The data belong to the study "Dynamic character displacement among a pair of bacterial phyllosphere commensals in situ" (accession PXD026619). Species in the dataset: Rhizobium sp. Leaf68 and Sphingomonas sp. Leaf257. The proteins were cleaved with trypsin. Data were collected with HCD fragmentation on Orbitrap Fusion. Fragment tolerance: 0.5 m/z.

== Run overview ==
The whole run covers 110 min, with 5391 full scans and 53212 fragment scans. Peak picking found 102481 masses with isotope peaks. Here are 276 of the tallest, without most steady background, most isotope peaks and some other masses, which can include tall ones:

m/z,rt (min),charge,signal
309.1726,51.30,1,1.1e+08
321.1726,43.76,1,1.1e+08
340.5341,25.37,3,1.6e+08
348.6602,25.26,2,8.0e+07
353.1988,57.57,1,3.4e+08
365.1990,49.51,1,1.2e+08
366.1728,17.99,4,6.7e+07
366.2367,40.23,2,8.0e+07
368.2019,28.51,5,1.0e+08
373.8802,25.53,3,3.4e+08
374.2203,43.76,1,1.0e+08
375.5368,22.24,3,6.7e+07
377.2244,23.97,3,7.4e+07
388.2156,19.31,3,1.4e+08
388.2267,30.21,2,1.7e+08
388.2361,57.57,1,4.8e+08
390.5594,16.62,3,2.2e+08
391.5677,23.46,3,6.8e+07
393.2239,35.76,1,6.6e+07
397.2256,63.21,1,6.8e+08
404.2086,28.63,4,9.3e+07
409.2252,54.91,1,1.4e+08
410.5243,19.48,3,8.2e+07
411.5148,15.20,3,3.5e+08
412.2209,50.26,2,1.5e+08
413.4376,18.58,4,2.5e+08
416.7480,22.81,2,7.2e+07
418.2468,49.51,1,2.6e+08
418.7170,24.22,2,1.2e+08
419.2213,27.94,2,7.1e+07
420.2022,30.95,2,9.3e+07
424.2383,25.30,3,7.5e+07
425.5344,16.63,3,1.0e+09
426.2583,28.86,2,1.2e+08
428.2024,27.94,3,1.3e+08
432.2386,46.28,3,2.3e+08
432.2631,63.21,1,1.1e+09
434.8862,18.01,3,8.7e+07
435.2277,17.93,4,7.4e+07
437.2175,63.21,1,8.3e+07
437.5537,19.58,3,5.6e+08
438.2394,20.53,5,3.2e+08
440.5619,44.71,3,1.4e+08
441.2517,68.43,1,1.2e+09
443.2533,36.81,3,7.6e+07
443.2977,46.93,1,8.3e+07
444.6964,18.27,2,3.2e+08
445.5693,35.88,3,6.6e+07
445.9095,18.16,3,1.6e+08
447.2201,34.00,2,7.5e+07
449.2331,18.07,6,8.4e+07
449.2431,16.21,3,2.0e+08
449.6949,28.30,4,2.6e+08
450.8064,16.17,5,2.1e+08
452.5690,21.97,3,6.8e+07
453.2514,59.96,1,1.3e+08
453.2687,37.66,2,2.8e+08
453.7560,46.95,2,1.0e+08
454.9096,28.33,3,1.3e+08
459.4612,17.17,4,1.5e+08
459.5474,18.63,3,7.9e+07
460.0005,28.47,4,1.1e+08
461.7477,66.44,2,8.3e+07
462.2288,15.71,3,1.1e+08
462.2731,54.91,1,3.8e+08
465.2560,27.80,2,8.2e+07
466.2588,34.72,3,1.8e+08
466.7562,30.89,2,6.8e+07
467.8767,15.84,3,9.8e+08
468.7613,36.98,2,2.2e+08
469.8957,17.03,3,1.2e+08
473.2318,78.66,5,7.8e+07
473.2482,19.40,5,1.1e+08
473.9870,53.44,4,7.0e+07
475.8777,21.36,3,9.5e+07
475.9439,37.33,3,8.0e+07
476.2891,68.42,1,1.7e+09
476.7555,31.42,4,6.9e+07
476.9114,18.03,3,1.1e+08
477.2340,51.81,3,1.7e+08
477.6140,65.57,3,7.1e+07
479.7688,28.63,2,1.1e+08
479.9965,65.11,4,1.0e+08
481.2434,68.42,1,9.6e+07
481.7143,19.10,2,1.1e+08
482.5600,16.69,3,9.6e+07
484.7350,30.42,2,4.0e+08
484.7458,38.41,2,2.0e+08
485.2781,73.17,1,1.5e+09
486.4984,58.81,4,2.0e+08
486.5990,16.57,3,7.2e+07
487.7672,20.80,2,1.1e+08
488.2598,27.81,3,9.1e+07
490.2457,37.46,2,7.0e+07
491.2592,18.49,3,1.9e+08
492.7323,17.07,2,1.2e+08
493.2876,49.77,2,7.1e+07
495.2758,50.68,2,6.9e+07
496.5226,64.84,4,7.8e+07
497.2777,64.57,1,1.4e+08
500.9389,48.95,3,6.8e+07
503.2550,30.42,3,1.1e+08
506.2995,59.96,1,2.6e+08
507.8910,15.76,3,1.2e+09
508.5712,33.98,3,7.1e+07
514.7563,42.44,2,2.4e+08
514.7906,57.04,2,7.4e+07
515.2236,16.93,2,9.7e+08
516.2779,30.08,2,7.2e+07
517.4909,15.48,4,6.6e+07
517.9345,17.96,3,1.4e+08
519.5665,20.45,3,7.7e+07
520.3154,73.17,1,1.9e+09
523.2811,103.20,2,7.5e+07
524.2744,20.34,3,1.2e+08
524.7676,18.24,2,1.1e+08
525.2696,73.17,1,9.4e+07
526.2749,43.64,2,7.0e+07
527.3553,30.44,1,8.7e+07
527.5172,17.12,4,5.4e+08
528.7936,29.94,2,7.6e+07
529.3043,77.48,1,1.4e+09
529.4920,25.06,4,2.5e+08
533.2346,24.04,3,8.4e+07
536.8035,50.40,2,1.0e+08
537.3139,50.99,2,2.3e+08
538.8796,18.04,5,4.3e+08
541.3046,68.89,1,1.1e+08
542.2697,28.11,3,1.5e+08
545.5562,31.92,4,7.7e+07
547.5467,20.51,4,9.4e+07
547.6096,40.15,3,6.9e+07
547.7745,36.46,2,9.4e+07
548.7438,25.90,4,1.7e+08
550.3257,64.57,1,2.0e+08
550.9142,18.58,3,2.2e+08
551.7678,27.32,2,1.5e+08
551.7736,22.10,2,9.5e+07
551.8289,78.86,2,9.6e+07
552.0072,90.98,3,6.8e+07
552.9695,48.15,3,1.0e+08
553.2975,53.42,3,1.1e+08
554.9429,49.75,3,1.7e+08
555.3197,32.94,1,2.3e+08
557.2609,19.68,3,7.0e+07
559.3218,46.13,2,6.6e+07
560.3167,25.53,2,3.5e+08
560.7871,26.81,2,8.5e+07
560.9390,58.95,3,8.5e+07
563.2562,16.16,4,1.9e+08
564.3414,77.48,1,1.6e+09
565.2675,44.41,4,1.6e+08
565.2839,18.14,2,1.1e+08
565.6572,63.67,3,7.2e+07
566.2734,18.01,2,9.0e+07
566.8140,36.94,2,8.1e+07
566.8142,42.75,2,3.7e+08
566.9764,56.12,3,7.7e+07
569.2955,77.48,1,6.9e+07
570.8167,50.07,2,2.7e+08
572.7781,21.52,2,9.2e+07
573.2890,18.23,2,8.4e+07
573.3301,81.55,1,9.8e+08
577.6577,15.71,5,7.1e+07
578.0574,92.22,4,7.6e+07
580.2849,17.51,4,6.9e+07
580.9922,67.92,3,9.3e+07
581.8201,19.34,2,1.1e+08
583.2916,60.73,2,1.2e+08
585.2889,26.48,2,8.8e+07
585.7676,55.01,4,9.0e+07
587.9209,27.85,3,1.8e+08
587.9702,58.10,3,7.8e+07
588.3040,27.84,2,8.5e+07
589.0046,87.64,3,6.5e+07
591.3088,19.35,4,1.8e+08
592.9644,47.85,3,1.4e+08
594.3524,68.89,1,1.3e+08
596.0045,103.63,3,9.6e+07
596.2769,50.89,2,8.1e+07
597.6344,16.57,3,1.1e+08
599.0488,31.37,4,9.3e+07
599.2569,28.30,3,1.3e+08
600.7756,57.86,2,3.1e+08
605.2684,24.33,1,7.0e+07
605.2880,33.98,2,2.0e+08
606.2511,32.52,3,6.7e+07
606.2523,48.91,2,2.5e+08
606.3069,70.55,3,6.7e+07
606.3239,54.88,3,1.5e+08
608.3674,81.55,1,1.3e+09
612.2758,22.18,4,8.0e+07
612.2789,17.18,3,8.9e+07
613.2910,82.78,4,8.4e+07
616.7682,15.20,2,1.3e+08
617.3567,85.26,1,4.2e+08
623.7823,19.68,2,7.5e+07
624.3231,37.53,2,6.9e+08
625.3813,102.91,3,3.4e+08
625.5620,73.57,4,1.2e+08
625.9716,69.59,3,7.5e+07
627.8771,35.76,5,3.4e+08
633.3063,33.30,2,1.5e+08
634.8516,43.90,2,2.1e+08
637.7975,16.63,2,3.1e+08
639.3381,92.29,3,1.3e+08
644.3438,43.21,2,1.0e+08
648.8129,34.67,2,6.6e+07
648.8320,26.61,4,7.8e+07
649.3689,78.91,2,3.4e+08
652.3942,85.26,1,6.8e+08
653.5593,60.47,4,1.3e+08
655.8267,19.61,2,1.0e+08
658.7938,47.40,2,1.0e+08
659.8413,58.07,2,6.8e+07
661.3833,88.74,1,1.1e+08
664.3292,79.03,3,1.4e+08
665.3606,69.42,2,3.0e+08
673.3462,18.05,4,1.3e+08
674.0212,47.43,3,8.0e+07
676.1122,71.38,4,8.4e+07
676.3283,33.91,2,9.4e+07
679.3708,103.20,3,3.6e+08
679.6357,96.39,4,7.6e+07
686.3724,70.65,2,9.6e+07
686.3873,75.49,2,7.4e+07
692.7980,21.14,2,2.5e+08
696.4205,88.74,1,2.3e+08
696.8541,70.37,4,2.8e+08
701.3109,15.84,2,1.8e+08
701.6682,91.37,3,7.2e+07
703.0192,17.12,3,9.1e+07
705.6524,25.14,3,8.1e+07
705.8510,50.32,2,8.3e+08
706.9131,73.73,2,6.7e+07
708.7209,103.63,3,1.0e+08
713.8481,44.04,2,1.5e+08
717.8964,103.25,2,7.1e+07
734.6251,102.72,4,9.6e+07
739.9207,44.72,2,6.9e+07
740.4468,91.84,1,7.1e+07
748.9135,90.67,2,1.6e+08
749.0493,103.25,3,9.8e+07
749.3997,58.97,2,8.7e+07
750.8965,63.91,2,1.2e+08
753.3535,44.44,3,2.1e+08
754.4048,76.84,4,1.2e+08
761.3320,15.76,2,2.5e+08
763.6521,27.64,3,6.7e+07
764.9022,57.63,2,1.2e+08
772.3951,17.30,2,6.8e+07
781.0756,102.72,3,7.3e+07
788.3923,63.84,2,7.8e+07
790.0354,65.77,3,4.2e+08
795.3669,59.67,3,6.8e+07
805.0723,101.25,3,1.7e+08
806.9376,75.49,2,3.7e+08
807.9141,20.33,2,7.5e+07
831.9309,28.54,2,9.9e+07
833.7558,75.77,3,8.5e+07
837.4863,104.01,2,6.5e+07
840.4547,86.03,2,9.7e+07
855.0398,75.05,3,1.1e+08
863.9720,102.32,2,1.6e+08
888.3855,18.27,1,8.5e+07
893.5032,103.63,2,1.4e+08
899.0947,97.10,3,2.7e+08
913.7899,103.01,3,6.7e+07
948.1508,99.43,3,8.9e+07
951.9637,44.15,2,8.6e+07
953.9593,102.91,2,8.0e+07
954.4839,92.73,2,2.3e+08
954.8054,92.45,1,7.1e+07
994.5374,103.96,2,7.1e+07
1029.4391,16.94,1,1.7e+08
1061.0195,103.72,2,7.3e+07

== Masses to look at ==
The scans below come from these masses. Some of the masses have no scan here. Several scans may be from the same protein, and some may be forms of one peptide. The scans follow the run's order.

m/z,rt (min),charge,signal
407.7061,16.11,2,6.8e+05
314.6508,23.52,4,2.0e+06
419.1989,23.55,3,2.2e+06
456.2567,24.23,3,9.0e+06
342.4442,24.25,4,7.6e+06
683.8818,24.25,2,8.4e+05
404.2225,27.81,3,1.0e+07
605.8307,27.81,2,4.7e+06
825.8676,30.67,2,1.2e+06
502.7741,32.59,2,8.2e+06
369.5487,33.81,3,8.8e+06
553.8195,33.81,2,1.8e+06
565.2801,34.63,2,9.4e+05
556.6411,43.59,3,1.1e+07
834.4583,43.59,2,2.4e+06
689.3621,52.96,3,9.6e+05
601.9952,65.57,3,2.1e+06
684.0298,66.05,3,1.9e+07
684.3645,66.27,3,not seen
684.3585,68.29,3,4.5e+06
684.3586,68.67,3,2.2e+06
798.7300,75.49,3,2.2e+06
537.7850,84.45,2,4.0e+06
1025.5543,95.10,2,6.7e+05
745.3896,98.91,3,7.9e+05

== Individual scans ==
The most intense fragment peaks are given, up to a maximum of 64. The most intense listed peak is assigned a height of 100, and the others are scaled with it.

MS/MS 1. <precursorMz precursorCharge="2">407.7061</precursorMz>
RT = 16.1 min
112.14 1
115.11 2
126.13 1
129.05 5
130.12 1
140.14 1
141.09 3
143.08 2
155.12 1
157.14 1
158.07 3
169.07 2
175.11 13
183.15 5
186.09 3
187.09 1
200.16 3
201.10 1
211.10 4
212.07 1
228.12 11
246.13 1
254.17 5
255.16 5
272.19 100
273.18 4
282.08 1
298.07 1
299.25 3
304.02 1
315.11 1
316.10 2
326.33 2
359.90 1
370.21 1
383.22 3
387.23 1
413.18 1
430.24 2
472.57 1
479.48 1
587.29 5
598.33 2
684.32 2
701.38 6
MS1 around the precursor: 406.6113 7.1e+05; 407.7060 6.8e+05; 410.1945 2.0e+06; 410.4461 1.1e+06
Annotated peaks:
y1 +R: 175.11
y2 +P: 272.19
y5 +AED: 587.29
y6 +N: 701.38
b2 +IN: 228.12
b3 +A: 299.25
y1-NH3: 158.07
y2-H2O: 254.17
y2-NH3: 255.16
y6-NH3: 684.32
b2-NH3: 211.10
a2: 200.16
Candidate sequences:
1. INAEDPR (0.99)
Protein: Biotin carboxylase (accC, A0ABU5LT85, Sphingomonas sanguinis)

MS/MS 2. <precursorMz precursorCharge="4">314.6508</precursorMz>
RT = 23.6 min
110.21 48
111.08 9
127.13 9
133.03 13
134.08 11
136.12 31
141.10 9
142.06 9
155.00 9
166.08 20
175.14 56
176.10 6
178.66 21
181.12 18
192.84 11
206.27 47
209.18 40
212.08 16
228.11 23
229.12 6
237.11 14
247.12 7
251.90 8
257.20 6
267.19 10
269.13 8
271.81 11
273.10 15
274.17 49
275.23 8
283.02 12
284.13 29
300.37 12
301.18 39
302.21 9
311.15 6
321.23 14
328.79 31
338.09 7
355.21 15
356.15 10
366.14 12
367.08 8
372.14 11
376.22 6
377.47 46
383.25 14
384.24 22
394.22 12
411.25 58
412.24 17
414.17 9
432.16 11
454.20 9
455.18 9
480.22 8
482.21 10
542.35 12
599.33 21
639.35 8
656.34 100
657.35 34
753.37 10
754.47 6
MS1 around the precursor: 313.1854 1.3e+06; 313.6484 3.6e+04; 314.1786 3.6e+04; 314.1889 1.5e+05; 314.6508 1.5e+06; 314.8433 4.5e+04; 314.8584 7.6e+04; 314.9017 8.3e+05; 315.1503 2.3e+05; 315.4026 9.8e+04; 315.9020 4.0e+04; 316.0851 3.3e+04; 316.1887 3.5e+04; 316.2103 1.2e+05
Annotated peaks:
y1 +R: 175.14
y2 +V: 274.17
y3 +H: 411.25
y3^2: 206.27
y4 +M: 542.35
y4^2: 271.81
y5 +G: 599.33
y5^2: 300.37
y6 +G: 656.34
y6^2: 328.79
y7 +P: 753.37
y7^2: 377.47
b3 +MYH: 432.16
y2-NH3: 257.20
y3-NH3: 394.22
a2: 267.19
b3-H2O or b8-H2O^2: 414.17
immonium H: 110.21
immonium Y: 136.12
y3 13C: 412.24
y6 13C: 657.35
Candidate sequences:
1. MYHAPGGMHVR (0.99)
Protein: Biotin carboxylase (accC, A0ABU5LT85, Sphingomonas sanguinis)

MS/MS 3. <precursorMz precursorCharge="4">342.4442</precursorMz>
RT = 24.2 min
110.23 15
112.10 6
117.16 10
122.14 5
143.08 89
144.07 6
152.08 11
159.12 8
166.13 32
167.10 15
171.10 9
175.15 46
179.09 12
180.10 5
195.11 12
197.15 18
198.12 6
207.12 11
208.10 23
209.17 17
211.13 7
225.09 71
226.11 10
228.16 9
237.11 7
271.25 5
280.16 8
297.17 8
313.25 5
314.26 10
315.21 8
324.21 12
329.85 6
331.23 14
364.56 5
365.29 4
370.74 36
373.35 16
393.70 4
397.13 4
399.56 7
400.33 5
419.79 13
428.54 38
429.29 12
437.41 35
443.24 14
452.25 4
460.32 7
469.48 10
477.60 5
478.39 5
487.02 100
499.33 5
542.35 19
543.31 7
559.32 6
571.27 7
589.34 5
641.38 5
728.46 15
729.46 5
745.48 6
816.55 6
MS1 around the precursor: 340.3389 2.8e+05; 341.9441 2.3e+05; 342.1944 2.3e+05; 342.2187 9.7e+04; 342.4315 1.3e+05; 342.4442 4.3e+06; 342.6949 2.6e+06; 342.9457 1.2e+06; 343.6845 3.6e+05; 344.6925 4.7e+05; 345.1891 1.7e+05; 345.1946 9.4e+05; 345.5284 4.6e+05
Annotated peaks:
y1 +R: 175.15
y2 +R: 331.23
y2^2: 166.13
y3 +E: 460.32
y4 +V: 559.32
y4^2: 280.16
y6 +SV: 745.48
y6^2: 373.35
y7^2 +Q: 437.41
y8^2 +V: 487.02
y9^3 +H: 370.74
b2 +GL: 171.10
y2-H2O: 313.25
y2-NH3: 314.26
y3-NH3: 443.24
y4-NH3: 542.35
y5-NH3: 641.38
a2: 143.08
immonium H: 110.23
y4-NH3 13C: 543.31
Candidate sequences:
1. GLSHVQSVVERR (0.99)
Protein: Beta sliding clamp (dnaN, A0ABU5LNB3, Sphingomonas sanguinis)

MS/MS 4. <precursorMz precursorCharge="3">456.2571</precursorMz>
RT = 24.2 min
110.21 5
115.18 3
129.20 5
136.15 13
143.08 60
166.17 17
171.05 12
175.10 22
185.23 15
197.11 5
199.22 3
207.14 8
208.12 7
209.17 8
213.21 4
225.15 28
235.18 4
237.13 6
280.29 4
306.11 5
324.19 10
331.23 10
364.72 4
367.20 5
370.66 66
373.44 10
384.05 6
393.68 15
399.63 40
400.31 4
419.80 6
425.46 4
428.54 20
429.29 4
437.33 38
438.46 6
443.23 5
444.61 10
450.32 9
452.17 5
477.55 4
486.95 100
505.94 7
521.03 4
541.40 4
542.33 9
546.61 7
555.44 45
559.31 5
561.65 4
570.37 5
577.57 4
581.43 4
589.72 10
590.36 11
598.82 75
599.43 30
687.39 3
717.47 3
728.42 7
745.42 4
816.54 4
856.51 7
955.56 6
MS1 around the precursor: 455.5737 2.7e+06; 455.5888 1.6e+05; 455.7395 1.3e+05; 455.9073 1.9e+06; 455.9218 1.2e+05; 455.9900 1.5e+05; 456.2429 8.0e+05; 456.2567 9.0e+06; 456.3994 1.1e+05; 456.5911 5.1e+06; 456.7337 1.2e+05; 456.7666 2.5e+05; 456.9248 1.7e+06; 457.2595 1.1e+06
Same neutral mass as scan 3, in a different charge state and at about the same time. The peaks in common include scan 3's y2, y2^2, y4, y6, y6^2, y7^2, y8^2 and y9^3.
Annotated peaks:
y1 +R: 175.10
y2 +R: 331.23
y2^2: 166.17
y4 +VE: 559.31
y6 +SV: 745.42
y6^2: 373.44
y7^2 +Q: 437.33
y8^2 +V: 486.95
y9^2 +H: 555.44
y9^3: 370.66
y10^2 +S: 598.82
y10^3: 399.63
b2 +GL: 171.05
y3-NH3: 443.23
y4-H2O: 541.40
y4-NH3: 542.33
y10-H2O^2: 589.72
a2: 143.08
y7-H2O^2 or y7-NH3^2: 428.54
prec-H2O^3: 450.32
immonium H: 110.21
Candidate sequences:
1. GLSHVQSVVERR (0.99)
Protein: Beta sliding clamp (dnaN, A0ABU5LNB3, Sphingomonas sanguinis)

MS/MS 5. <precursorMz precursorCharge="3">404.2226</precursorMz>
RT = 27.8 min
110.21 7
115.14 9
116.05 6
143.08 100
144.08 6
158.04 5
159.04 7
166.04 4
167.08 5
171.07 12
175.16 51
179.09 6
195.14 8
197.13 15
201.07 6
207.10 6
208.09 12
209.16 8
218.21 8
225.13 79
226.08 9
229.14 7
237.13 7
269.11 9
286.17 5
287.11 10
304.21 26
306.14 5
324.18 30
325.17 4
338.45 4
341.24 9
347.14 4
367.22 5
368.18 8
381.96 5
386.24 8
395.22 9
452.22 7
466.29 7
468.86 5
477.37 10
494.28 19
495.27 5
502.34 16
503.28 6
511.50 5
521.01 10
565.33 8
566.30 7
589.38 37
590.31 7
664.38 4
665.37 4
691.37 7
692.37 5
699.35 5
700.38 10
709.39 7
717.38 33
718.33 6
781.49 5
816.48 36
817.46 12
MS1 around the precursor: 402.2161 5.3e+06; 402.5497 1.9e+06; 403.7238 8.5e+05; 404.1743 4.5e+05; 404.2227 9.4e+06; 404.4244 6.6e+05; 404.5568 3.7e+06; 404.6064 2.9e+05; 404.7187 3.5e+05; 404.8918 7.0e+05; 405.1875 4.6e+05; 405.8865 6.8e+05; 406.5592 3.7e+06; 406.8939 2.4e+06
Relative to scan 3, the neutral mass is about 156.10 Da lighter. Shared peaks include scan 3's b2 and y1. Moved by the same mass: that scan's y3 to 304.21 (y2 here), y6 to 589.38 (y5 here).
Annotated peaks:
y1 +R: 175.16
y2 +E: 304.21
y4 +VV: 502.34
y5 +S: 589.38
y6 +Q: 717.38
y7 +V: 816.48
y8^2 +H: 477.37
y9^2 +S: 521.01
b2 +GL: 171.07
b4 +SH: 395.22
b5 +V: 494.28
b7 +QS: 709.39
y2-NH3: 287.11
y3-NH3: 386.24
y6-NH3: 700.38
b7-H2O: 691.37
a2: 143.08
immonium H: 110.21
b5 13C: 495.27
y4 13C: 503.28
y5 13C: 590.31
y6 13C: 718.33
y7 13C: 817.46
Candidate sequences:
1. GLSHVQSVVER (0.99)
Protein: Beta sliding clamp (dnaN, A0ABU5LNB3, Sphingomonas sanguinis)

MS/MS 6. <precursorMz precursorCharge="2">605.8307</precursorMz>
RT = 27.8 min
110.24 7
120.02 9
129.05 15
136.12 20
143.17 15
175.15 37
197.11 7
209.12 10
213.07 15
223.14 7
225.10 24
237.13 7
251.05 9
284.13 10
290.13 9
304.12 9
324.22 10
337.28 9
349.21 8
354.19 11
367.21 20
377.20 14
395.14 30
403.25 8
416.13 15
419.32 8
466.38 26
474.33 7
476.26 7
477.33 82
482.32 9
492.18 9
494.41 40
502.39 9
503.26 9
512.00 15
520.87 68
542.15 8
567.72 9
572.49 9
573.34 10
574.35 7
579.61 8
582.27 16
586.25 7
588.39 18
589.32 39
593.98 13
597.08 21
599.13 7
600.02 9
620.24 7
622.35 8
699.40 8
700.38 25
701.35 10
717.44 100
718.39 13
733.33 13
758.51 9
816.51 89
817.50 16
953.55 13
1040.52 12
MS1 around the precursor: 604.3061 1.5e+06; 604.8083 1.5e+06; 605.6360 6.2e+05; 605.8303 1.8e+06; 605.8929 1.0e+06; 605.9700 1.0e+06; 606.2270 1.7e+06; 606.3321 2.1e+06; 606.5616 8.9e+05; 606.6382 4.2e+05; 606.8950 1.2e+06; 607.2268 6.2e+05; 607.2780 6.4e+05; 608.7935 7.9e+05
Same neutral mass as scan 5, at another charge and at about the same time. Shared peaks include that scan's y1, y2, y4, y5, y6, y7, y8^2 and y9^2.
Annotated peaks:
y1 +R: 175.15
y2 +E: 304.12
y3 +V: 403.25
y4 +V: 502.39
y5 +S: 589.32
y6 +Q: 717.44
y7 +V: 816.51
y8 +H: 953.55
y8^2: 477.33
y9 +S: 1040.52
y9^2: 520.87
b4: 395.14
b5 +V: 494.41
b6 +Q: 622.35
y6-H2O: 699.40
y6-NH3: 700.38
b4-H2O: 377.20
b5-H2O: 476.26
a2: 143.17
a4: 367.21
prec-H2O^2: 597.08
immonium H: 110.24
y6-NH3 13C: 701.35
y6 13C: 718.39
y7 13C: 817.50
Candidate sequences:
1. GLSHVQSVVER (0.99)
Protein: Beta sliding clamp (dnaN, A0ABU5LNB3, Sphingomonas sanguinis)

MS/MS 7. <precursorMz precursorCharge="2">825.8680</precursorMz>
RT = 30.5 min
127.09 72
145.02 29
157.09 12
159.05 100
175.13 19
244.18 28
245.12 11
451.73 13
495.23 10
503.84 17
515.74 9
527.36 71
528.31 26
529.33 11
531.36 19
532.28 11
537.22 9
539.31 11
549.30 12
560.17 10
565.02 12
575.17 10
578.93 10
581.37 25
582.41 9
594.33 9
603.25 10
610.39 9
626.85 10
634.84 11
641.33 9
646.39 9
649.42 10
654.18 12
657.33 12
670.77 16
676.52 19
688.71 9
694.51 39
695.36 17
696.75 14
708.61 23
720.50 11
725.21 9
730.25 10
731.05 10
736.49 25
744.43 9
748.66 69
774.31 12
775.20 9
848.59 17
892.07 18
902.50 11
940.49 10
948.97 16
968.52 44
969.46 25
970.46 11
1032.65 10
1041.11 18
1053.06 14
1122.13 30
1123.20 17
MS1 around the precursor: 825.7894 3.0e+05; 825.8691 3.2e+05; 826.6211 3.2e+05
Annotated peaks: -
Candidate sequences: unknown

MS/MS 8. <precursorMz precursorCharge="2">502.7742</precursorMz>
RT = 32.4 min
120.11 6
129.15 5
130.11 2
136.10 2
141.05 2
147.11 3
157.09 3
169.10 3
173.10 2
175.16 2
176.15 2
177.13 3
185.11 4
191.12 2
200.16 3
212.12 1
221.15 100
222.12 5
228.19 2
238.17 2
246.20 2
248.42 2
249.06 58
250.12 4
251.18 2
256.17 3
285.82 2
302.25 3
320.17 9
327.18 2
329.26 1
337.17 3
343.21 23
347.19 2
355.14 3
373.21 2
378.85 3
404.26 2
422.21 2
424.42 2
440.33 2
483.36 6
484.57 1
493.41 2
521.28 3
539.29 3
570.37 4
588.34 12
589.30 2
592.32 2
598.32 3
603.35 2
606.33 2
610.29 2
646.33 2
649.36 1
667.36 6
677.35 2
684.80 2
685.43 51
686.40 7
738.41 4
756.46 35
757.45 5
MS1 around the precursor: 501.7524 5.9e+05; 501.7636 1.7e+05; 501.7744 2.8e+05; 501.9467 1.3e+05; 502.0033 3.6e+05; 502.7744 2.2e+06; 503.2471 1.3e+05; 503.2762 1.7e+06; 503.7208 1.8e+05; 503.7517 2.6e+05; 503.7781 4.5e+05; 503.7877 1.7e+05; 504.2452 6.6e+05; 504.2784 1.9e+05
Annotated peaks:
y1 +K: 147.11
y2 +V: 246.20
y6: 588.34
y7 +P: 685.43
y7^2: 343.21
y8 +A: 756.46
b2 +TF: 249.06
b3 +A: 320.17
y1-H2O: 129.15
y5-H2O: 483.36
y6-H2O: 570.37
y7-H2O: 667.36
y8-H2O: 738.41
b3-H2O: 302.25
a2: 221.15
immonium F: 120.11
y6 13C: 589.30
y7 13C: 686.40
y8 13C: 757.45
Candidate sequences:
1. TFAPSPGTVK (0.99)
Protein: Biotin carboxylase (accC, A0ABU5LT85, Sphingomonas sanguinis)

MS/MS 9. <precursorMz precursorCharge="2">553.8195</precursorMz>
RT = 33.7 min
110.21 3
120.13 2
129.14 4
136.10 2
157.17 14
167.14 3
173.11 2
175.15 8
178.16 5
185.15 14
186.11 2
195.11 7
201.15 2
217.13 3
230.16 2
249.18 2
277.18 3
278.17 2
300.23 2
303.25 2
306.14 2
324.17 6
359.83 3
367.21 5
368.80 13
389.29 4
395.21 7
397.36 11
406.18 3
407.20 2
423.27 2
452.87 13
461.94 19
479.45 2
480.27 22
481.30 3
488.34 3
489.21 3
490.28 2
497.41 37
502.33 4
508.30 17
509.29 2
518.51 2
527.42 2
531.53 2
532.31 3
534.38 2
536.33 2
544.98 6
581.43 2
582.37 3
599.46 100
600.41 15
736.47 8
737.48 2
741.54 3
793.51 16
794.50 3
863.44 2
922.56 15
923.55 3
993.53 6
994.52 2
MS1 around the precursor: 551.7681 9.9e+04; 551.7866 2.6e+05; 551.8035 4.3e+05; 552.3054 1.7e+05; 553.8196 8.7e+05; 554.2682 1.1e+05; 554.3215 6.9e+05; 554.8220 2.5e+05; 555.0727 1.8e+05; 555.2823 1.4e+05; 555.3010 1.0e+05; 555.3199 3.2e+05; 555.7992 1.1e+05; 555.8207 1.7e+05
Annotated peaks:
y1 +R: 175.15
y3 +TL: 389.29
y4 +L: 502.33
y5 +P: 599.46
y6 +H: 736.47
y6^2: 368.80
y7 +G: 793.51
y7^2: 397.36
y8 +E: 922.56
y8^2: 461.94
y9 +A: 993.53
y9^2: 497.41
b2 +IA: 185.15
b5 +EGH: 508.30
y5-H2O: 581.43
y5-NH3: 582.37
y8-H2O^2: 452.87
b2-H2O: 167.14
a5: 480.27
a2 or y1-H2O: 157.17
prec-H2O^2: 544.98
immonium H: 110.21
b5 13C: 509.29
y5 13C: 600.41
y6 13C: 737.48
y7 13C: 794.50
y8 13C: 923.55
y9 13C: 994.52
Candidate sequences:
1. IAEGHPLTLR (0.99)
Protein: Biotin carboxylase (accC, A0ABU5LT85, Sphingomonas sanguinis)

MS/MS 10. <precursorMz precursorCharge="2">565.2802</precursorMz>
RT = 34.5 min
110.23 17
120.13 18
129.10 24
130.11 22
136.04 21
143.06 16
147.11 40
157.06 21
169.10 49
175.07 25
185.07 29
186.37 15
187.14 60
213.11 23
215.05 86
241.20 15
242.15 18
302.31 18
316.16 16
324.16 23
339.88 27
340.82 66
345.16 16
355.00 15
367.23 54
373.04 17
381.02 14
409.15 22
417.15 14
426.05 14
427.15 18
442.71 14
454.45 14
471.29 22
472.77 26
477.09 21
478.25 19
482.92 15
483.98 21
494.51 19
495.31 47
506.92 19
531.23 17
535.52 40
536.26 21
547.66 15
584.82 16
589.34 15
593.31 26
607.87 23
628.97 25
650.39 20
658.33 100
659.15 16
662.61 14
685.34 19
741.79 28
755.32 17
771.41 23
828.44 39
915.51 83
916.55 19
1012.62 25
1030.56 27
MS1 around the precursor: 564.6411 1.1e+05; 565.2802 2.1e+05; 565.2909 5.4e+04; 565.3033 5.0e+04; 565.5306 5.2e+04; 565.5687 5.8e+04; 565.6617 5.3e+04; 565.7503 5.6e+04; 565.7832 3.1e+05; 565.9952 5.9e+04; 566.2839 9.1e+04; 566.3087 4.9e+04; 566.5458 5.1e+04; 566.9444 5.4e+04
Annotated peaks:
y1 +K: 147.11
y3 +GY: 367.23
y4 +Q: 495.31
y5 +Y: 658.33
y6 +L: 771.41
y7 +G: 828.44
y8 +S: 915.51
y9 +D: 1030.56
b2 +VD: 215.05
y1-H2O: 129.10
a2: 187.14
immonium Y: 136.04
y5 13C: 659.15
y8 13C: 916.55
Candidate sequences:
1. VDSGLYQGYK (0.99)
Protein: Biotin carboxylase (accC, A0ABU5LT85, Sphingomonas sanguinis)

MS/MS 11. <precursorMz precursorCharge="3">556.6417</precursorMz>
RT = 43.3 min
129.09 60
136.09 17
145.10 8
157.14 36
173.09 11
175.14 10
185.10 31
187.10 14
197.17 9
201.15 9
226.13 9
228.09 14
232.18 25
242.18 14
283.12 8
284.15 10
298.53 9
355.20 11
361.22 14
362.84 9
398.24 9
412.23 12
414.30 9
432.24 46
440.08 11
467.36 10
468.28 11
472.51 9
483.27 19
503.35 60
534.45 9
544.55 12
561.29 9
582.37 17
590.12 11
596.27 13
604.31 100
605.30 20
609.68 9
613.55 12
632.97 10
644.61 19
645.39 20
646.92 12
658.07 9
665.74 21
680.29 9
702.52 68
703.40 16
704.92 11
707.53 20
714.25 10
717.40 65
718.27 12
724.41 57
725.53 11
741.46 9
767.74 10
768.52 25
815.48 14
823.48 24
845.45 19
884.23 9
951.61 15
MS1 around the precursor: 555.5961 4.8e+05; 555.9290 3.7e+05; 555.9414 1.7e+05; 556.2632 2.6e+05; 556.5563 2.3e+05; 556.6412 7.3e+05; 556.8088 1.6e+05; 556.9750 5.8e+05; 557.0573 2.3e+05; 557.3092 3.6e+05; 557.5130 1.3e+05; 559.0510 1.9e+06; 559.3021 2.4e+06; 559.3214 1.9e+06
Annotated peaks:
y1 +R: 175.14
y2 +G: 232.18
y3 +E: 361.22
y4 +A: 432.24
y5 +A: 503.35
y6 +T: 604.31
y7 +L: 717.40
y8 +Q: 845.45
b2 +KL: 242.18
b4 +PE: 468.28
b6 +GA: 596.27
b7 +Q: 724.41
b7^2: 362.84
b8 +V: 823.48
b8^2: 412.23
b9 +Q: 951.61
y1-H2O: 157.14
b13-H2O^2: 645.39
y6 13C: 605.30
y7 13C: 718.27
b7 13C: 725.53
Candidate sequences:
1. KLPEGAQVQLTAAEGR (0.99)
Protein: Beta sliding clamp (dnaN, A0ABU5LNB3, Sphingomonas sanguinis)

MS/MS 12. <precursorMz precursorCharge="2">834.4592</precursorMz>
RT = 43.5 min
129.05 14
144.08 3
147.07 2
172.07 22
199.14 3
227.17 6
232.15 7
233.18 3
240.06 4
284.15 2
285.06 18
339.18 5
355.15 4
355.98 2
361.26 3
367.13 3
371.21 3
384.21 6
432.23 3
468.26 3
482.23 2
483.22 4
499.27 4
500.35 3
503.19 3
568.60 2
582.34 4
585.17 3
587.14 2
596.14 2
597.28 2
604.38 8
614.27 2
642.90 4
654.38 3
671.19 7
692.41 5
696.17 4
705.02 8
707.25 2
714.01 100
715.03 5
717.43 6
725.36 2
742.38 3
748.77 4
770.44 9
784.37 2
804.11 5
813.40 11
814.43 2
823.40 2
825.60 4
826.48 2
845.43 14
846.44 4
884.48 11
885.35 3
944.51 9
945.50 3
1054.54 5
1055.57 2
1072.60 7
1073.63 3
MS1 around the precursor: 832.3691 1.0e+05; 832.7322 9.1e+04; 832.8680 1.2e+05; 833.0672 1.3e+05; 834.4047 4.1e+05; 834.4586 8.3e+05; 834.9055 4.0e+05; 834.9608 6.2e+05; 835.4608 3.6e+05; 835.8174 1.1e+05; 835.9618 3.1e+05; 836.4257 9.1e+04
The same neutral mass as scan 11, in a different charge state and at about the same time. The peaks in common include that scan's b8, y2, y3, y4, y5, y6, y7 and y8.
Annotated peaks:
y2 +GR: 232.15
y3 +E: 361.26
y4 +A: 432.23
y5 +A: 503.19
y6 +T: 604.38
y7 +L: 717.43
y8 +Q: 845.43
y9 +V: 944.51
y10 +Q: 1072.60
y14^2: 714.01
y15^2 +L: 770.44
b3 +KLP: 339.18
b4 +E: 468.26
b8: 823.40
y10-H2O: 1054.54
y8 13C: 846.44
y9 13C: 945.50
y10 13C: 1073.63
Candidate sequences:
1. KLPEGAQVQLTAAEGR (0.99)
Protein: Beta sliding clamp (dnaN, A0ABU5LNB3, Sphingomonas sanguinis)

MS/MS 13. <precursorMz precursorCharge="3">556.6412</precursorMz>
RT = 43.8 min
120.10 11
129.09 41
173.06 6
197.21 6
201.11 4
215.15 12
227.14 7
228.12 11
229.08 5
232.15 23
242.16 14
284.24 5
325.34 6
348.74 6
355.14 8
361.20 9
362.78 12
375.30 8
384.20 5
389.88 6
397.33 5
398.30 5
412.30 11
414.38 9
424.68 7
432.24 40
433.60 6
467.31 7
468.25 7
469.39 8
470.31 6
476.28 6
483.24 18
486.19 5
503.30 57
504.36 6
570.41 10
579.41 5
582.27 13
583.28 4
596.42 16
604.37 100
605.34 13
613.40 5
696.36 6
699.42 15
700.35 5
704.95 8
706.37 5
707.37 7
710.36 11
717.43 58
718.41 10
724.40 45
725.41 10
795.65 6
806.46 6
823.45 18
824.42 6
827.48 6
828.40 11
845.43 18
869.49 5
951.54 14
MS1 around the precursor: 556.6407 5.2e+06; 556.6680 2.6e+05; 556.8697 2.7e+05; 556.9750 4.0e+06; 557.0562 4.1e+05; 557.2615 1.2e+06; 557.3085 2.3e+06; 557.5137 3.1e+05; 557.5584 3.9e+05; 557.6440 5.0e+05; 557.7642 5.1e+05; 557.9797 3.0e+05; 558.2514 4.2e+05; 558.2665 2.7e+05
The same precursor as scan 11 and at about the same time. Recurring here: that scan's b9, y2, y3, y4, y5, y6, y7 and y8.
Annotated peaks:
y2 +GR: 232.15
y3 +E: 361.20
y4 +A: 432.24
y5 +A: 503.30
y6 +T: 604.37
y7 +L: 717.43
y8 +Q: 845.43
b2 +KL: 242.16
b4 +PE: 468.25
b6 +GA: 596.42
b7 +Q: 724.40
b7^2: 362.78
b8 +V: 823.45
b8^2: 412.30
b9 +Q: 951.54
b9^2: 476.28
y2-NH3: 215.15
y7-H2O: 699.42
y8-H2O: 827.48
y8-NH3: 828.40
y8-H2O^2: 414.38
y14-H2O^2: 704.95
b6-NH3: 579.41
b7-H2O: 706.37
b7-NH3: 707.37
b8-NH3: 806.46
b9-H2O^2: 467.31
b14-NH3^2 or b14-H2O^2: 710.36
y5 13C: 504.36
y6 13C: 605.34
y7 13C: 718.41
b7 13C: 725.41
b8 13C: 824.42
Candidate sequences:
1. KLPEGAQVQLTAAEGR (0.99)
Protein: Beta sliding clamp (dnaN, A0ABU5LNB3, Sphingomonas sanguinis)

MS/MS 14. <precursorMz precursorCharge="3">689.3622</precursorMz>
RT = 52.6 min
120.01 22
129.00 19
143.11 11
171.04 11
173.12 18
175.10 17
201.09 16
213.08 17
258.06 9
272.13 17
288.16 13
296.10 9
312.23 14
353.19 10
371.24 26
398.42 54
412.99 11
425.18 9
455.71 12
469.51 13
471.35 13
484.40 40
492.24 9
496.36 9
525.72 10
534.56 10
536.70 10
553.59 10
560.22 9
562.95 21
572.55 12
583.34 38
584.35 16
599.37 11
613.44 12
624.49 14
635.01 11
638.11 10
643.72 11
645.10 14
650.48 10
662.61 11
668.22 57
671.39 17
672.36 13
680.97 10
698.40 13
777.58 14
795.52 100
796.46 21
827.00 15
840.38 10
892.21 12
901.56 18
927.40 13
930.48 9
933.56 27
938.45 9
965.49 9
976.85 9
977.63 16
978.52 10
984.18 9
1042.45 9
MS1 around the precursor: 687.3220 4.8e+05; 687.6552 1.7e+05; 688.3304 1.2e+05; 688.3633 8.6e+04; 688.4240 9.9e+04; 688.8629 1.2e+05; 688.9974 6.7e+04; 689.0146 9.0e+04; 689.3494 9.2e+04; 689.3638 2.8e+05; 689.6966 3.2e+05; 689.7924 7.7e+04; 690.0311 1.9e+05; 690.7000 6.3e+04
Annotated peaks:
y1 +R: 175.10
y2 +P: 272.13
y3 +V: 371.24
y4 +I: 484.40
y5 +V: 583.34
y6 +D: 698.40
y7 +P: 795.52
y7^2: 398.42
y17^2: 933.56
y18^2 +T: 984.18
b2 +VT: 201.09
b5 +IER: 599.37
b9: 938.45
b10^2 +E: 534.56
b11^2 +G: 562.95
y3-H2O: 353.19
b4-H2O: 425.18
a2: 173.12
y5 13C: 584.35
y7 13C: 796.46
Candidate sequences:
1. VTIERPNGAEGM[+15.9949]PDVIVPR (0.99)
Protein: Beta sliding clamp (dnaN, A0ABU5LNB3, Sphingomonas sanguinis)

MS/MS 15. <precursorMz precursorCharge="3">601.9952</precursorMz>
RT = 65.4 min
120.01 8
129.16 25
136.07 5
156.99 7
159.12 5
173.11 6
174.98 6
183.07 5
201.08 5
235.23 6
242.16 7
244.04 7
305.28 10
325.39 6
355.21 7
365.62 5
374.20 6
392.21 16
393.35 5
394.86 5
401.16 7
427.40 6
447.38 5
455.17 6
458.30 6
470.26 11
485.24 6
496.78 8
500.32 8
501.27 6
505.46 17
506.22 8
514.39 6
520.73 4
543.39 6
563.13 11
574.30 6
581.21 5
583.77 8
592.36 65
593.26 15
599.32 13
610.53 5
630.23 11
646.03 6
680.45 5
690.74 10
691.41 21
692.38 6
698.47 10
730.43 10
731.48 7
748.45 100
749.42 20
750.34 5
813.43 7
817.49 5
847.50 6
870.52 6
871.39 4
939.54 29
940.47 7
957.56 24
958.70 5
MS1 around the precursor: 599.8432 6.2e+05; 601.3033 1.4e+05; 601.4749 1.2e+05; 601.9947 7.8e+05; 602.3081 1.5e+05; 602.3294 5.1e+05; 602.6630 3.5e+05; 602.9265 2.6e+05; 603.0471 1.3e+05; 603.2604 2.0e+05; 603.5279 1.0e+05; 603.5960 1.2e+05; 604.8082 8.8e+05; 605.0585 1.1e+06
Annotated peaks:
y3 +GTK: 305.28
y4 +S: 392.21
y5 +L: 505.46
y6 +S: 592.36
y7 +V: 691.41
y8 +G: 748.45
y9 +V: 847.50
b2 +KL: 242.16
b3 +L: 355.21
b5 +DE: 599.32
b6 +V: 698.47
b7 +D: 813.43
b8 +G: 870.52
b9 +S: 957.56
y1-H2O: 129.16
y4-H2O: 374.20
y6-H2O: 574.30
y8-H2O: 730.43
b6-H2O: 680.45
b9-H2O: 939.54
b4 or b9-H2O^2: 470.26
y4 13C: 393.35
y6 13C: 593.26
y7 13C: 692.38
y8 13C: 749.42
b9 13C: 958.70
Candidate sequences:
1. KLLDEVDGSVGVSLSGTK (0.99)
Protein: Beta sliding clamp (dnaN, A0ABU5LNB3, Sphingomonas sanguinis)

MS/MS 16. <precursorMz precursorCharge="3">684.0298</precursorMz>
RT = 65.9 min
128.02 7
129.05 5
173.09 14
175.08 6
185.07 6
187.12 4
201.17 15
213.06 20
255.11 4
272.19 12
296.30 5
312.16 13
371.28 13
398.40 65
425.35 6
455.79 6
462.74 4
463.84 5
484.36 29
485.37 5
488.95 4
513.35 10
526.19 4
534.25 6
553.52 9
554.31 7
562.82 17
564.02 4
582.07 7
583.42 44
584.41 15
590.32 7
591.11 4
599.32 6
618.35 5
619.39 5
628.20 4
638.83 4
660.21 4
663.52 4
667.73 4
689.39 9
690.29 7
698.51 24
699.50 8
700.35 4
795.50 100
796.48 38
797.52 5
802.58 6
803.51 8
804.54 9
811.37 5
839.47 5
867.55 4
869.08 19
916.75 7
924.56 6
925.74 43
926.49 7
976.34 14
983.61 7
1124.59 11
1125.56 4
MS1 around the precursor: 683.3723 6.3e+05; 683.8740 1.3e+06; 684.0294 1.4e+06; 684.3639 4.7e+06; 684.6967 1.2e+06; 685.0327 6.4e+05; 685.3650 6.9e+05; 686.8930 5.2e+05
Compared with scan 14, the neutral mass is about 16.00 Da lighter. Shared peaks include that scan's y1, y2, y3, y4, y5, y6, y7 and y7^2. Moved by the same mass, divided by the ion's charge: scan 14's y17^2 to 925.74, y18^2 to 976.34.
Annotated peaks:
y1 +R: 175.08
y2 +P: 272.19
y3 +V: 371.28
y4 +I: 484.36
y5 +V: 583.42
y6 +D: 698.51
y7 +P: 795.50
y7^2: 398.40
y8^2 +M: 463.84
y9 +G: 983.61
y15^2: 804.54
y16^2 +E: 869.08
y17^2 +I: 925.74
y18^2 +T: 976.34
b2 +VT: 201.17
b5 +IER: 599.32
b8 +PNG: 867.55
b10^2 +AE: 534.25
b11 +G: 1124.59
b11^2: 562.82
b3-H2O: 296.30
a2: 173.09
a8: 839.47
y4 13C: 485.37
y5 13C: 584.41
y6 13C: 699.50
y7 13C: 796.48
b11 13C: 1125.56
Candidate sequences:
1. VTIERPNGAEGMPDVIVPR (0.99)
Protein: Beta sliding clamp (dnaN, A0ABU5LNB3, Sphingomonas sanguinis)

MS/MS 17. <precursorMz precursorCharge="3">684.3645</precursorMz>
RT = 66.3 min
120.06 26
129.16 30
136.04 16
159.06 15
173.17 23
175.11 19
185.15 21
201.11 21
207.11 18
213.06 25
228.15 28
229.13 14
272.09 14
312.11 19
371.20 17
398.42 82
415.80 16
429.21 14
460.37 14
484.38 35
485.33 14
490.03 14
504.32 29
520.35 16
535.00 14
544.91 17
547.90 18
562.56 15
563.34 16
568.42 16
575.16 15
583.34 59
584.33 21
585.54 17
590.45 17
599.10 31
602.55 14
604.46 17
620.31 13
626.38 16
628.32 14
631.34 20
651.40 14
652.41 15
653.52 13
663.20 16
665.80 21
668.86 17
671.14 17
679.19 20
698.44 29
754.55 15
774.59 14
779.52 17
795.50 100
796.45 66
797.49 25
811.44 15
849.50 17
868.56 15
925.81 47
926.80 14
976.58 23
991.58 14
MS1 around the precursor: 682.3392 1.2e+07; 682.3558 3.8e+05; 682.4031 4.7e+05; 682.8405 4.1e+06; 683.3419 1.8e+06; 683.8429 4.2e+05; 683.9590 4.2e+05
Annotated peaks:
y1 +R: 175.11
y2 +P: 272.09
y3 +V: 371.20
y4 +I: 484.38
y5 +V: 583.34
y6 +D: 698.44
y7 +P: 795.50
y7^2: 398.42
y17^2: 925.81
b2 +VT: 201.11
b12^2: 628.32
b8-H2O: 849.50
a2: 173.17
y4 13C: 485.33
y5 13C: 584.33
y7 13C: 796.45
Candidate sequences:
1. VTIERPNGAEGMPDVIVPR as its M+1 isotope (0.60)
2. VTIERPN[+0.9840]GAEGMPDVIVPR (0.40)
Either deamidation, or the instrument picked a heavier isotope.
Protein: Beta sliding clamp (dnaN, A0ABU5LNB3, Sphingomonas sanguinis)

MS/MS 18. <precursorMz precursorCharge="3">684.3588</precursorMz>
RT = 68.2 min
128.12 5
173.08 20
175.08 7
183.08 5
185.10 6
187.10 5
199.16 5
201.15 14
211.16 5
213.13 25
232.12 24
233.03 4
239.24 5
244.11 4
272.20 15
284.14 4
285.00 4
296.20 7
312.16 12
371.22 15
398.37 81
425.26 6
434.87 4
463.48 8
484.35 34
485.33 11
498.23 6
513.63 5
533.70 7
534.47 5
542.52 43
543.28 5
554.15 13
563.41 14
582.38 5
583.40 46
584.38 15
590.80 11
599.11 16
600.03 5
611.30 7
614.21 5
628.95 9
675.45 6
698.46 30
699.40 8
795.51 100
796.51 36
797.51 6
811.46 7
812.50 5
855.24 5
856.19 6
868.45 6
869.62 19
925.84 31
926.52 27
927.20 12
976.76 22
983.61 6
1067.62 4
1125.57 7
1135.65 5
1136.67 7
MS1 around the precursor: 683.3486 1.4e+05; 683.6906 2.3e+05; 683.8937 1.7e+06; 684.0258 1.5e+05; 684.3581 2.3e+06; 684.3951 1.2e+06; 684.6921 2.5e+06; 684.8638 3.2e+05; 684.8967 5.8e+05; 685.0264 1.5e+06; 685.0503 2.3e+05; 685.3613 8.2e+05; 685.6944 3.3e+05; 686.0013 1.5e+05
Against scan 16, this peptide measures about 0.99 Da heavier. The peaks in common include scan 16's y4, y5, y6, y7, y7^2, y9, y17^2 and y18^2.
Annotated peaks:
y1 +R: 175.08
y2 +P: 272.20
y3 +V: 371.22
y4 +I: 484.35
y5 +V: 583.40
y6 +D: 698.46
y7 +P: 795.51
y7^2: 398.37
y8 +M: 926.52
y9 +G: 983.61
y16^2: 869.62
y17^2 +I: 925.84
y18^2 +T: 976.76
b2 +VT: 201.15
b7: 811.46
b8 +G: 868.45
b8^2: 434.87
b11 +AEG: 1125.57
b11^2: 563.41
b12^2 +M: 628.95
b2-H2O: 183.08
b3-H2O: 296.20
b4-H2O: 425.26
b5-NH3: 582.38
a2: 173.08
y4 13C: 485.33
y5 13C: 584.38
y6 13C: 699.40
y7 13C: 796.51
Candidate sequences:
1. VTIERPN[+0.9840]GAEGMPDVIVPR (0.95)
Protein: Beta sliding clamp (dnaN, A0ABU5LNB3, Sphingomonas sanguinis)

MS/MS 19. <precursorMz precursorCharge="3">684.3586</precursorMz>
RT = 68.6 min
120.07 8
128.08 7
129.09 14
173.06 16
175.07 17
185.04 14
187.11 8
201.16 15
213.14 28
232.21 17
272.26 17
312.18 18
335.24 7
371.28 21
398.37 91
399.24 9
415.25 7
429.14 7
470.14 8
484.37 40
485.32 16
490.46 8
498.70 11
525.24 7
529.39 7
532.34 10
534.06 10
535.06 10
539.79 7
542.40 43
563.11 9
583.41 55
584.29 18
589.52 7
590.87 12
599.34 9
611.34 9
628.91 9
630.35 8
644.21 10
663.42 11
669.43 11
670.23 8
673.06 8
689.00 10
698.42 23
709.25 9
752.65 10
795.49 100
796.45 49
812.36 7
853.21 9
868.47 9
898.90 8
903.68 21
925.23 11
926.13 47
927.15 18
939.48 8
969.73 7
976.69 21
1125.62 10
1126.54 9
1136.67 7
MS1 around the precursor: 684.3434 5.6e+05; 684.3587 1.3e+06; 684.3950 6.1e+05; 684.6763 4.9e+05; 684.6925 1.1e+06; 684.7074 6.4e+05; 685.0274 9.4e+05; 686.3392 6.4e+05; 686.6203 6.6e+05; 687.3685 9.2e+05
The same precursor as scan 18 and at about the same time. The peaks in common include that scan's y3, y4, y5, y6, y7, y7^2, y17^2 and y18^2.
Annotated peaks:
y1 +R: 175.07
y2 +P: 272.26
y3 +V: 371.28
y4 +I: 484.37
y5 +V: 583.41
y6 +D: 698.42
y7 +P: 795.49
y7^2: 398.37
y17^2: 926.13
y18^2 +T: 976.69
b2 +VT: 201.16
b5 +IER: 599.34
b8 +PN[+0.9840]G: 868.47
b9 +A: 939.48
b9^2: 470.14
b10^2 +E: 535.06
b11 +G: 1125.62
b12^2 +M: 628.91
a2: 173.06
a4: 415.25
y4 13C: 485.32
y5 13C: 584.29
y7 13C: 796.45
b11 13C: 1126.54
Candidate sequences:
1. VTIERPN[+0.9840]GAEGMPDVIVPR (0.95)
Protein: Beta sliding clamp (dnaN, A0ABU5LNB3, Sphingomonas sanguinis)

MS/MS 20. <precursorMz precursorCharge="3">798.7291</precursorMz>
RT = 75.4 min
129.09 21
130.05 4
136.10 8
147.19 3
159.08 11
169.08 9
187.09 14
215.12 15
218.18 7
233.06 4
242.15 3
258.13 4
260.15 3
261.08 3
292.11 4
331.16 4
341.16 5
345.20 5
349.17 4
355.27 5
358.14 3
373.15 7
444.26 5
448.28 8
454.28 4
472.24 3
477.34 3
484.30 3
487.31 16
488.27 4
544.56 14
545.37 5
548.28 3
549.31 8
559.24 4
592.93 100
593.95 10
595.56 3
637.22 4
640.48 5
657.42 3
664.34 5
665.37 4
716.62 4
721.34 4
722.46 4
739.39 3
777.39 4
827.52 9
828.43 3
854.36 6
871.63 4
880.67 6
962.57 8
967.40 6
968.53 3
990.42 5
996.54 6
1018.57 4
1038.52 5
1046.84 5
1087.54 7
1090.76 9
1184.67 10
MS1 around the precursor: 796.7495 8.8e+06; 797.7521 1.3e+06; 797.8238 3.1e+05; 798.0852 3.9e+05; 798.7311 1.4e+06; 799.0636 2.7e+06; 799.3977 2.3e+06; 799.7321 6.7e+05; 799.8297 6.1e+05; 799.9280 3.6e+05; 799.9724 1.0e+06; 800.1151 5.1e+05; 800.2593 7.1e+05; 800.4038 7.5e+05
Annotated peaks:
y1 +K: 147.19
y2 +A: 218.18
y5 +SMI: 549.31
y6 +D: 664.34
y7 +Y: 827.52
y8 +Y: 990.42
y9 +P: 1087.54
y10 +P: 1184.67
y10^2: 592.93
y15^2: 880.67
y17^2 +LY: 1018.57
y19^2 +SG: 1090.76
b2 +VD: 215.12
b5 +SGL: 472.24
y1-H2O: 129.09
b4-H2O: 341.16
b5-H2O: 454.28
a2: 187.09
y9^2 or y14^3: 544.56
immonium Y: 136.10
y7 13C: 828.43
Candidate sequences:
1. VDSGLYQGYKVPPYYDSMIAK (0.99)
Protein: Biotin carboxylase (accC, A0ABU5LT85, Sphingomonas sanguinis)

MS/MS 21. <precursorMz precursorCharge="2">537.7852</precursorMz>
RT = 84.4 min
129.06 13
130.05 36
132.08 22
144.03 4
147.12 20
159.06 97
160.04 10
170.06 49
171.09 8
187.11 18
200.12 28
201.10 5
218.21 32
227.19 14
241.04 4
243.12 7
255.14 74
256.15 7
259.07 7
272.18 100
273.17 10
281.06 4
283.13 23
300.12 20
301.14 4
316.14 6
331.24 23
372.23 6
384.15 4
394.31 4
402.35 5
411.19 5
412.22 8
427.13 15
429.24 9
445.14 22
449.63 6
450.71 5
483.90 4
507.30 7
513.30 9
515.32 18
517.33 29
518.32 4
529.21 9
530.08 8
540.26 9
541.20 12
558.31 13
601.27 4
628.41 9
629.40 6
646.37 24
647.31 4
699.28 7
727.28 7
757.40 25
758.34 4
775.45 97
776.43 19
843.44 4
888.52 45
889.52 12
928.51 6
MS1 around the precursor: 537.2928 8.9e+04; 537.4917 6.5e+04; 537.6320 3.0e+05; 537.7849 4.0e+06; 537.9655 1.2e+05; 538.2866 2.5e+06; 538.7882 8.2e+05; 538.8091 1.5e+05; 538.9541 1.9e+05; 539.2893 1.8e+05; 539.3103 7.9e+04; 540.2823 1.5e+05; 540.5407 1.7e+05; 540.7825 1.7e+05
Annotated peaks:
y1 +K: 147.12
y2 +A: 218.21
y3 +L: 331.24
y4 +W: 517.33
y5 +E: 646.37
y6 +E: 775.45
y7 +L: 888.52
b2 +WL: 300.12
b3 +E: 429.24
b4 +E: 558.31
b7 +WLA: 928.51
y1-H2O: 129.06
y2-H2O: 200.12
y5-H2O: 628.41
y6-H2O: 757.40
b2-NH3: 283.13
b3-H2O: 411.19
b3-NH3: 412.22
b4-H2O: 540.26
a2: 272.18
y4 13C: 518.32
y5 13C: 647.31
y6 13C: 776.43
y7 13C: 889.52
Candidate sequences:
1. WLEEWLAK (0.99)
Protein: Biotin carboxylase (accC, A0ABU5LT85, Sphingomonas sanguinis)

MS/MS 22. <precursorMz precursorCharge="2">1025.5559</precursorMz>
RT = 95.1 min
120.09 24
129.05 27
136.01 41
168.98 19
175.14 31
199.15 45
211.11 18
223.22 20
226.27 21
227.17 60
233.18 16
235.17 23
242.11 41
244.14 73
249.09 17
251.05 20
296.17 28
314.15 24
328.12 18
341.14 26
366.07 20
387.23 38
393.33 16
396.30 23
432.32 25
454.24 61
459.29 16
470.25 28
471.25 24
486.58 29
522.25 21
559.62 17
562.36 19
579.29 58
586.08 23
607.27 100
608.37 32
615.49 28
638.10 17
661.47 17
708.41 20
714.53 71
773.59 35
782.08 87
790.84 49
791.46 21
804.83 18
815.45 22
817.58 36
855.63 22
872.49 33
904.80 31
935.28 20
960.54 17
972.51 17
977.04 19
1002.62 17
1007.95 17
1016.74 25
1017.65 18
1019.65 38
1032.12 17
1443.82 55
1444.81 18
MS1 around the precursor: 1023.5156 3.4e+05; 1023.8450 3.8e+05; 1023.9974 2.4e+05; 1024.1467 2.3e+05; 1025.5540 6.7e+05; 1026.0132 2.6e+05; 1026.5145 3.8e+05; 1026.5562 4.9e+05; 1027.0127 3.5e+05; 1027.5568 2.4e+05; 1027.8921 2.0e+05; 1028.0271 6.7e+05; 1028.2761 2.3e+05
Annotated peaks:
y1 +R: 175.14
y3 +LV: 387.23
y5 +LD: 615.49
y7 +TG: 773.59
y13: 1443.82
y14^2 +H: 790.84
y15^2 +E: 855.63
b2 +LQ: 242.11
b3 +V: 341.14
b4 +E: 470.25
b5 +H: 607.27
a5: 579.29
b8 or y16^2: 904.80
prec-H2O^2: 1016.74
b5 13C: 608.37
y13 13C: 1444.81
Candidate sequences:
1. LQVEHPVTEMITGLDLVR (0.99)
Protein: Biotin carboxylase (accC, A0ABU5LT85, Sphingomonas sanguinis)

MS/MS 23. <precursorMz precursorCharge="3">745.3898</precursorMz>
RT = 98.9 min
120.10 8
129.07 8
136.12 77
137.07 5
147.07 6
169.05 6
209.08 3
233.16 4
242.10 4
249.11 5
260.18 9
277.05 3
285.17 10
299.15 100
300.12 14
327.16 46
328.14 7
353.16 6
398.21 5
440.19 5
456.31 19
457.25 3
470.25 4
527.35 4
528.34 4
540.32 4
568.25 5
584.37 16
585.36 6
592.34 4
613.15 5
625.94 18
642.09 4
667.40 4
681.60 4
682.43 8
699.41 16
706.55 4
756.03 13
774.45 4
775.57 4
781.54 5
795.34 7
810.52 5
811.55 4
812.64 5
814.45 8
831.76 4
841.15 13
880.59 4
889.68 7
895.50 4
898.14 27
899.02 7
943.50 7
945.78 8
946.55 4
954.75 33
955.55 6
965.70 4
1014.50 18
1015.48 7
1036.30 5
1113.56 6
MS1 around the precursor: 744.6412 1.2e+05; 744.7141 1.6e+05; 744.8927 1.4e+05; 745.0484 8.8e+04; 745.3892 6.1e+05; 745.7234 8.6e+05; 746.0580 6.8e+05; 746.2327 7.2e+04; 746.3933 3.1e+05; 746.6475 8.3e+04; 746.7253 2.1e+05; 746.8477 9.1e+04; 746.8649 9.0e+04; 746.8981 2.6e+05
Annotated peaks:
y1 +K: 147.07
y2 +L: 260.18
y4 +PV: 456.31
y5 +A: 527.35
y6 +G: 584.37
y7 +N[+0.9840]: 699.41
y8 +D: 814.45
y9 +E: 943.50
y10 +A: 1014.50
y11 +V: 1113.56
y12^2 +H: 625.94
y13^2 +L: 682.43
y14^2 +F: 756.03
y15^2 +I: 812.64
y16^2 +G: 841.15
y17^2 +N: 898.14
y18^2 +L: 954.75
b2 +YY: 327.16
b3 +L: 440.19
y1-H2O: 129.07
y18-H2O^2: 945.78
a2: 299.15
immonium F: 120.10
immonium Y: 136.12
y4 13C: 457.25
y6 13C: 585.36
y10 13C: 1015.48
Candidate sequences:
1. YYLNGIFLHVAEDN[+0.9840]GAPVLK (0.95)
Protein: Beta sliding clamp (dnaN, A0ABU5LNB3, Sphingomonas sanguinis)

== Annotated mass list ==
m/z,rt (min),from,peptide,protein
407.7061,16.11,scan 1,INAEDPR,accC
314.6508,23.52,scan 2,MYHAPGGMHVR,accC
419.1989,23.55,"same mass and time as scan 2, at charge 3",MYHAPGGMHVR,accC
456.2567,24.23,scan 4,GLSHVQSVVERR,dnaN
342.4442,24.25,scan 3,GLSHVQSVVERR,dnaN
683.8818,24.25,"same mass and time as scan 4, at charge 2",GLSHVQSVVERR,dnaN
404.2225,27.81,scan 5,GLSHVQSVVER,dnaN
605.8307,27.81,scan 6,GLSHVQSVVER,dnaN
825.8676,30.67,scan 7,not assigned,-
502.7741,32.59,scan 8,TFAPSPGTVK,accC
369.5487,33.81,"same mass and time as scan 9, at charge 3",IAEGHPLTLR,accC
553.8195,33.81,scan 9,IAEGHPLTLR,accC
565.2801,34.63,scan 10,VDSGLYQGYK,accC
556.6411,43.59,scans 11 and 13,KLPEGAQVQLTAAEGR,dnaN
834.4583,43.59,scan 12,KLPEGAQVQLTAAEGR,dnaN
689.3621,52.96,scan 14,VTIERPNGAEGM[+15.9949]PDVIVPR,dnaN
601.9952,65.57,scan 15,KLLDEVDGSVGVSLSGTK,dnaN
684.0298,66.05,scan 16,VTIERPNGAEGMPDVIVPR,dnaN
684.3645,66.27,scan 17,VTIERPNGAEGMPDVIVPR as its M+1 isotope (uncertain),dnaN
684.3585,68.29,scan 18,VTIERPN[+0.9840]GAEGMPDVIVPR,dnaN
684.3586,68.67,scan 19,VTIERPN[+0.9840]GAEGMPDVIVPR,dnaN
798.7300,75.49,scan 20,VDSGLYQGYKVPPYYDSMIAK,accC
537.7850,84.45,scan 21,WLEEWLAK,accC
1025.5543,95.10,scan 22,LQVEHPVTEMITGLDLVR,accC
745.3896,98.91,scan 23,YYLNGIFLHVAEDN[+0.9840]GAPVLK,dnaN

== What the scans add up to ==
- Scans 1, 2, 8, 9, 10, 20, 21 and 22: 8 peptides of Biotin carboxylase (accC, A0ABU5LT85, Sphingomonas sanguinis). These scans cover residues 294-311, 316-325, 340-388 and 440-447 of its 449 residues.
- Scans 3, 4, 5, 6, 11, 12, 13, 14, 15, 16, 17, 18, 19 and 23: 6 peptides of Beta sliding clamp (dnaN, A0ABU5LNB3, Sphingomonas sanguinis). These scans cover residues 13-24, 81-96, 153-172, 184-202 and 210-227 of its 371 residues.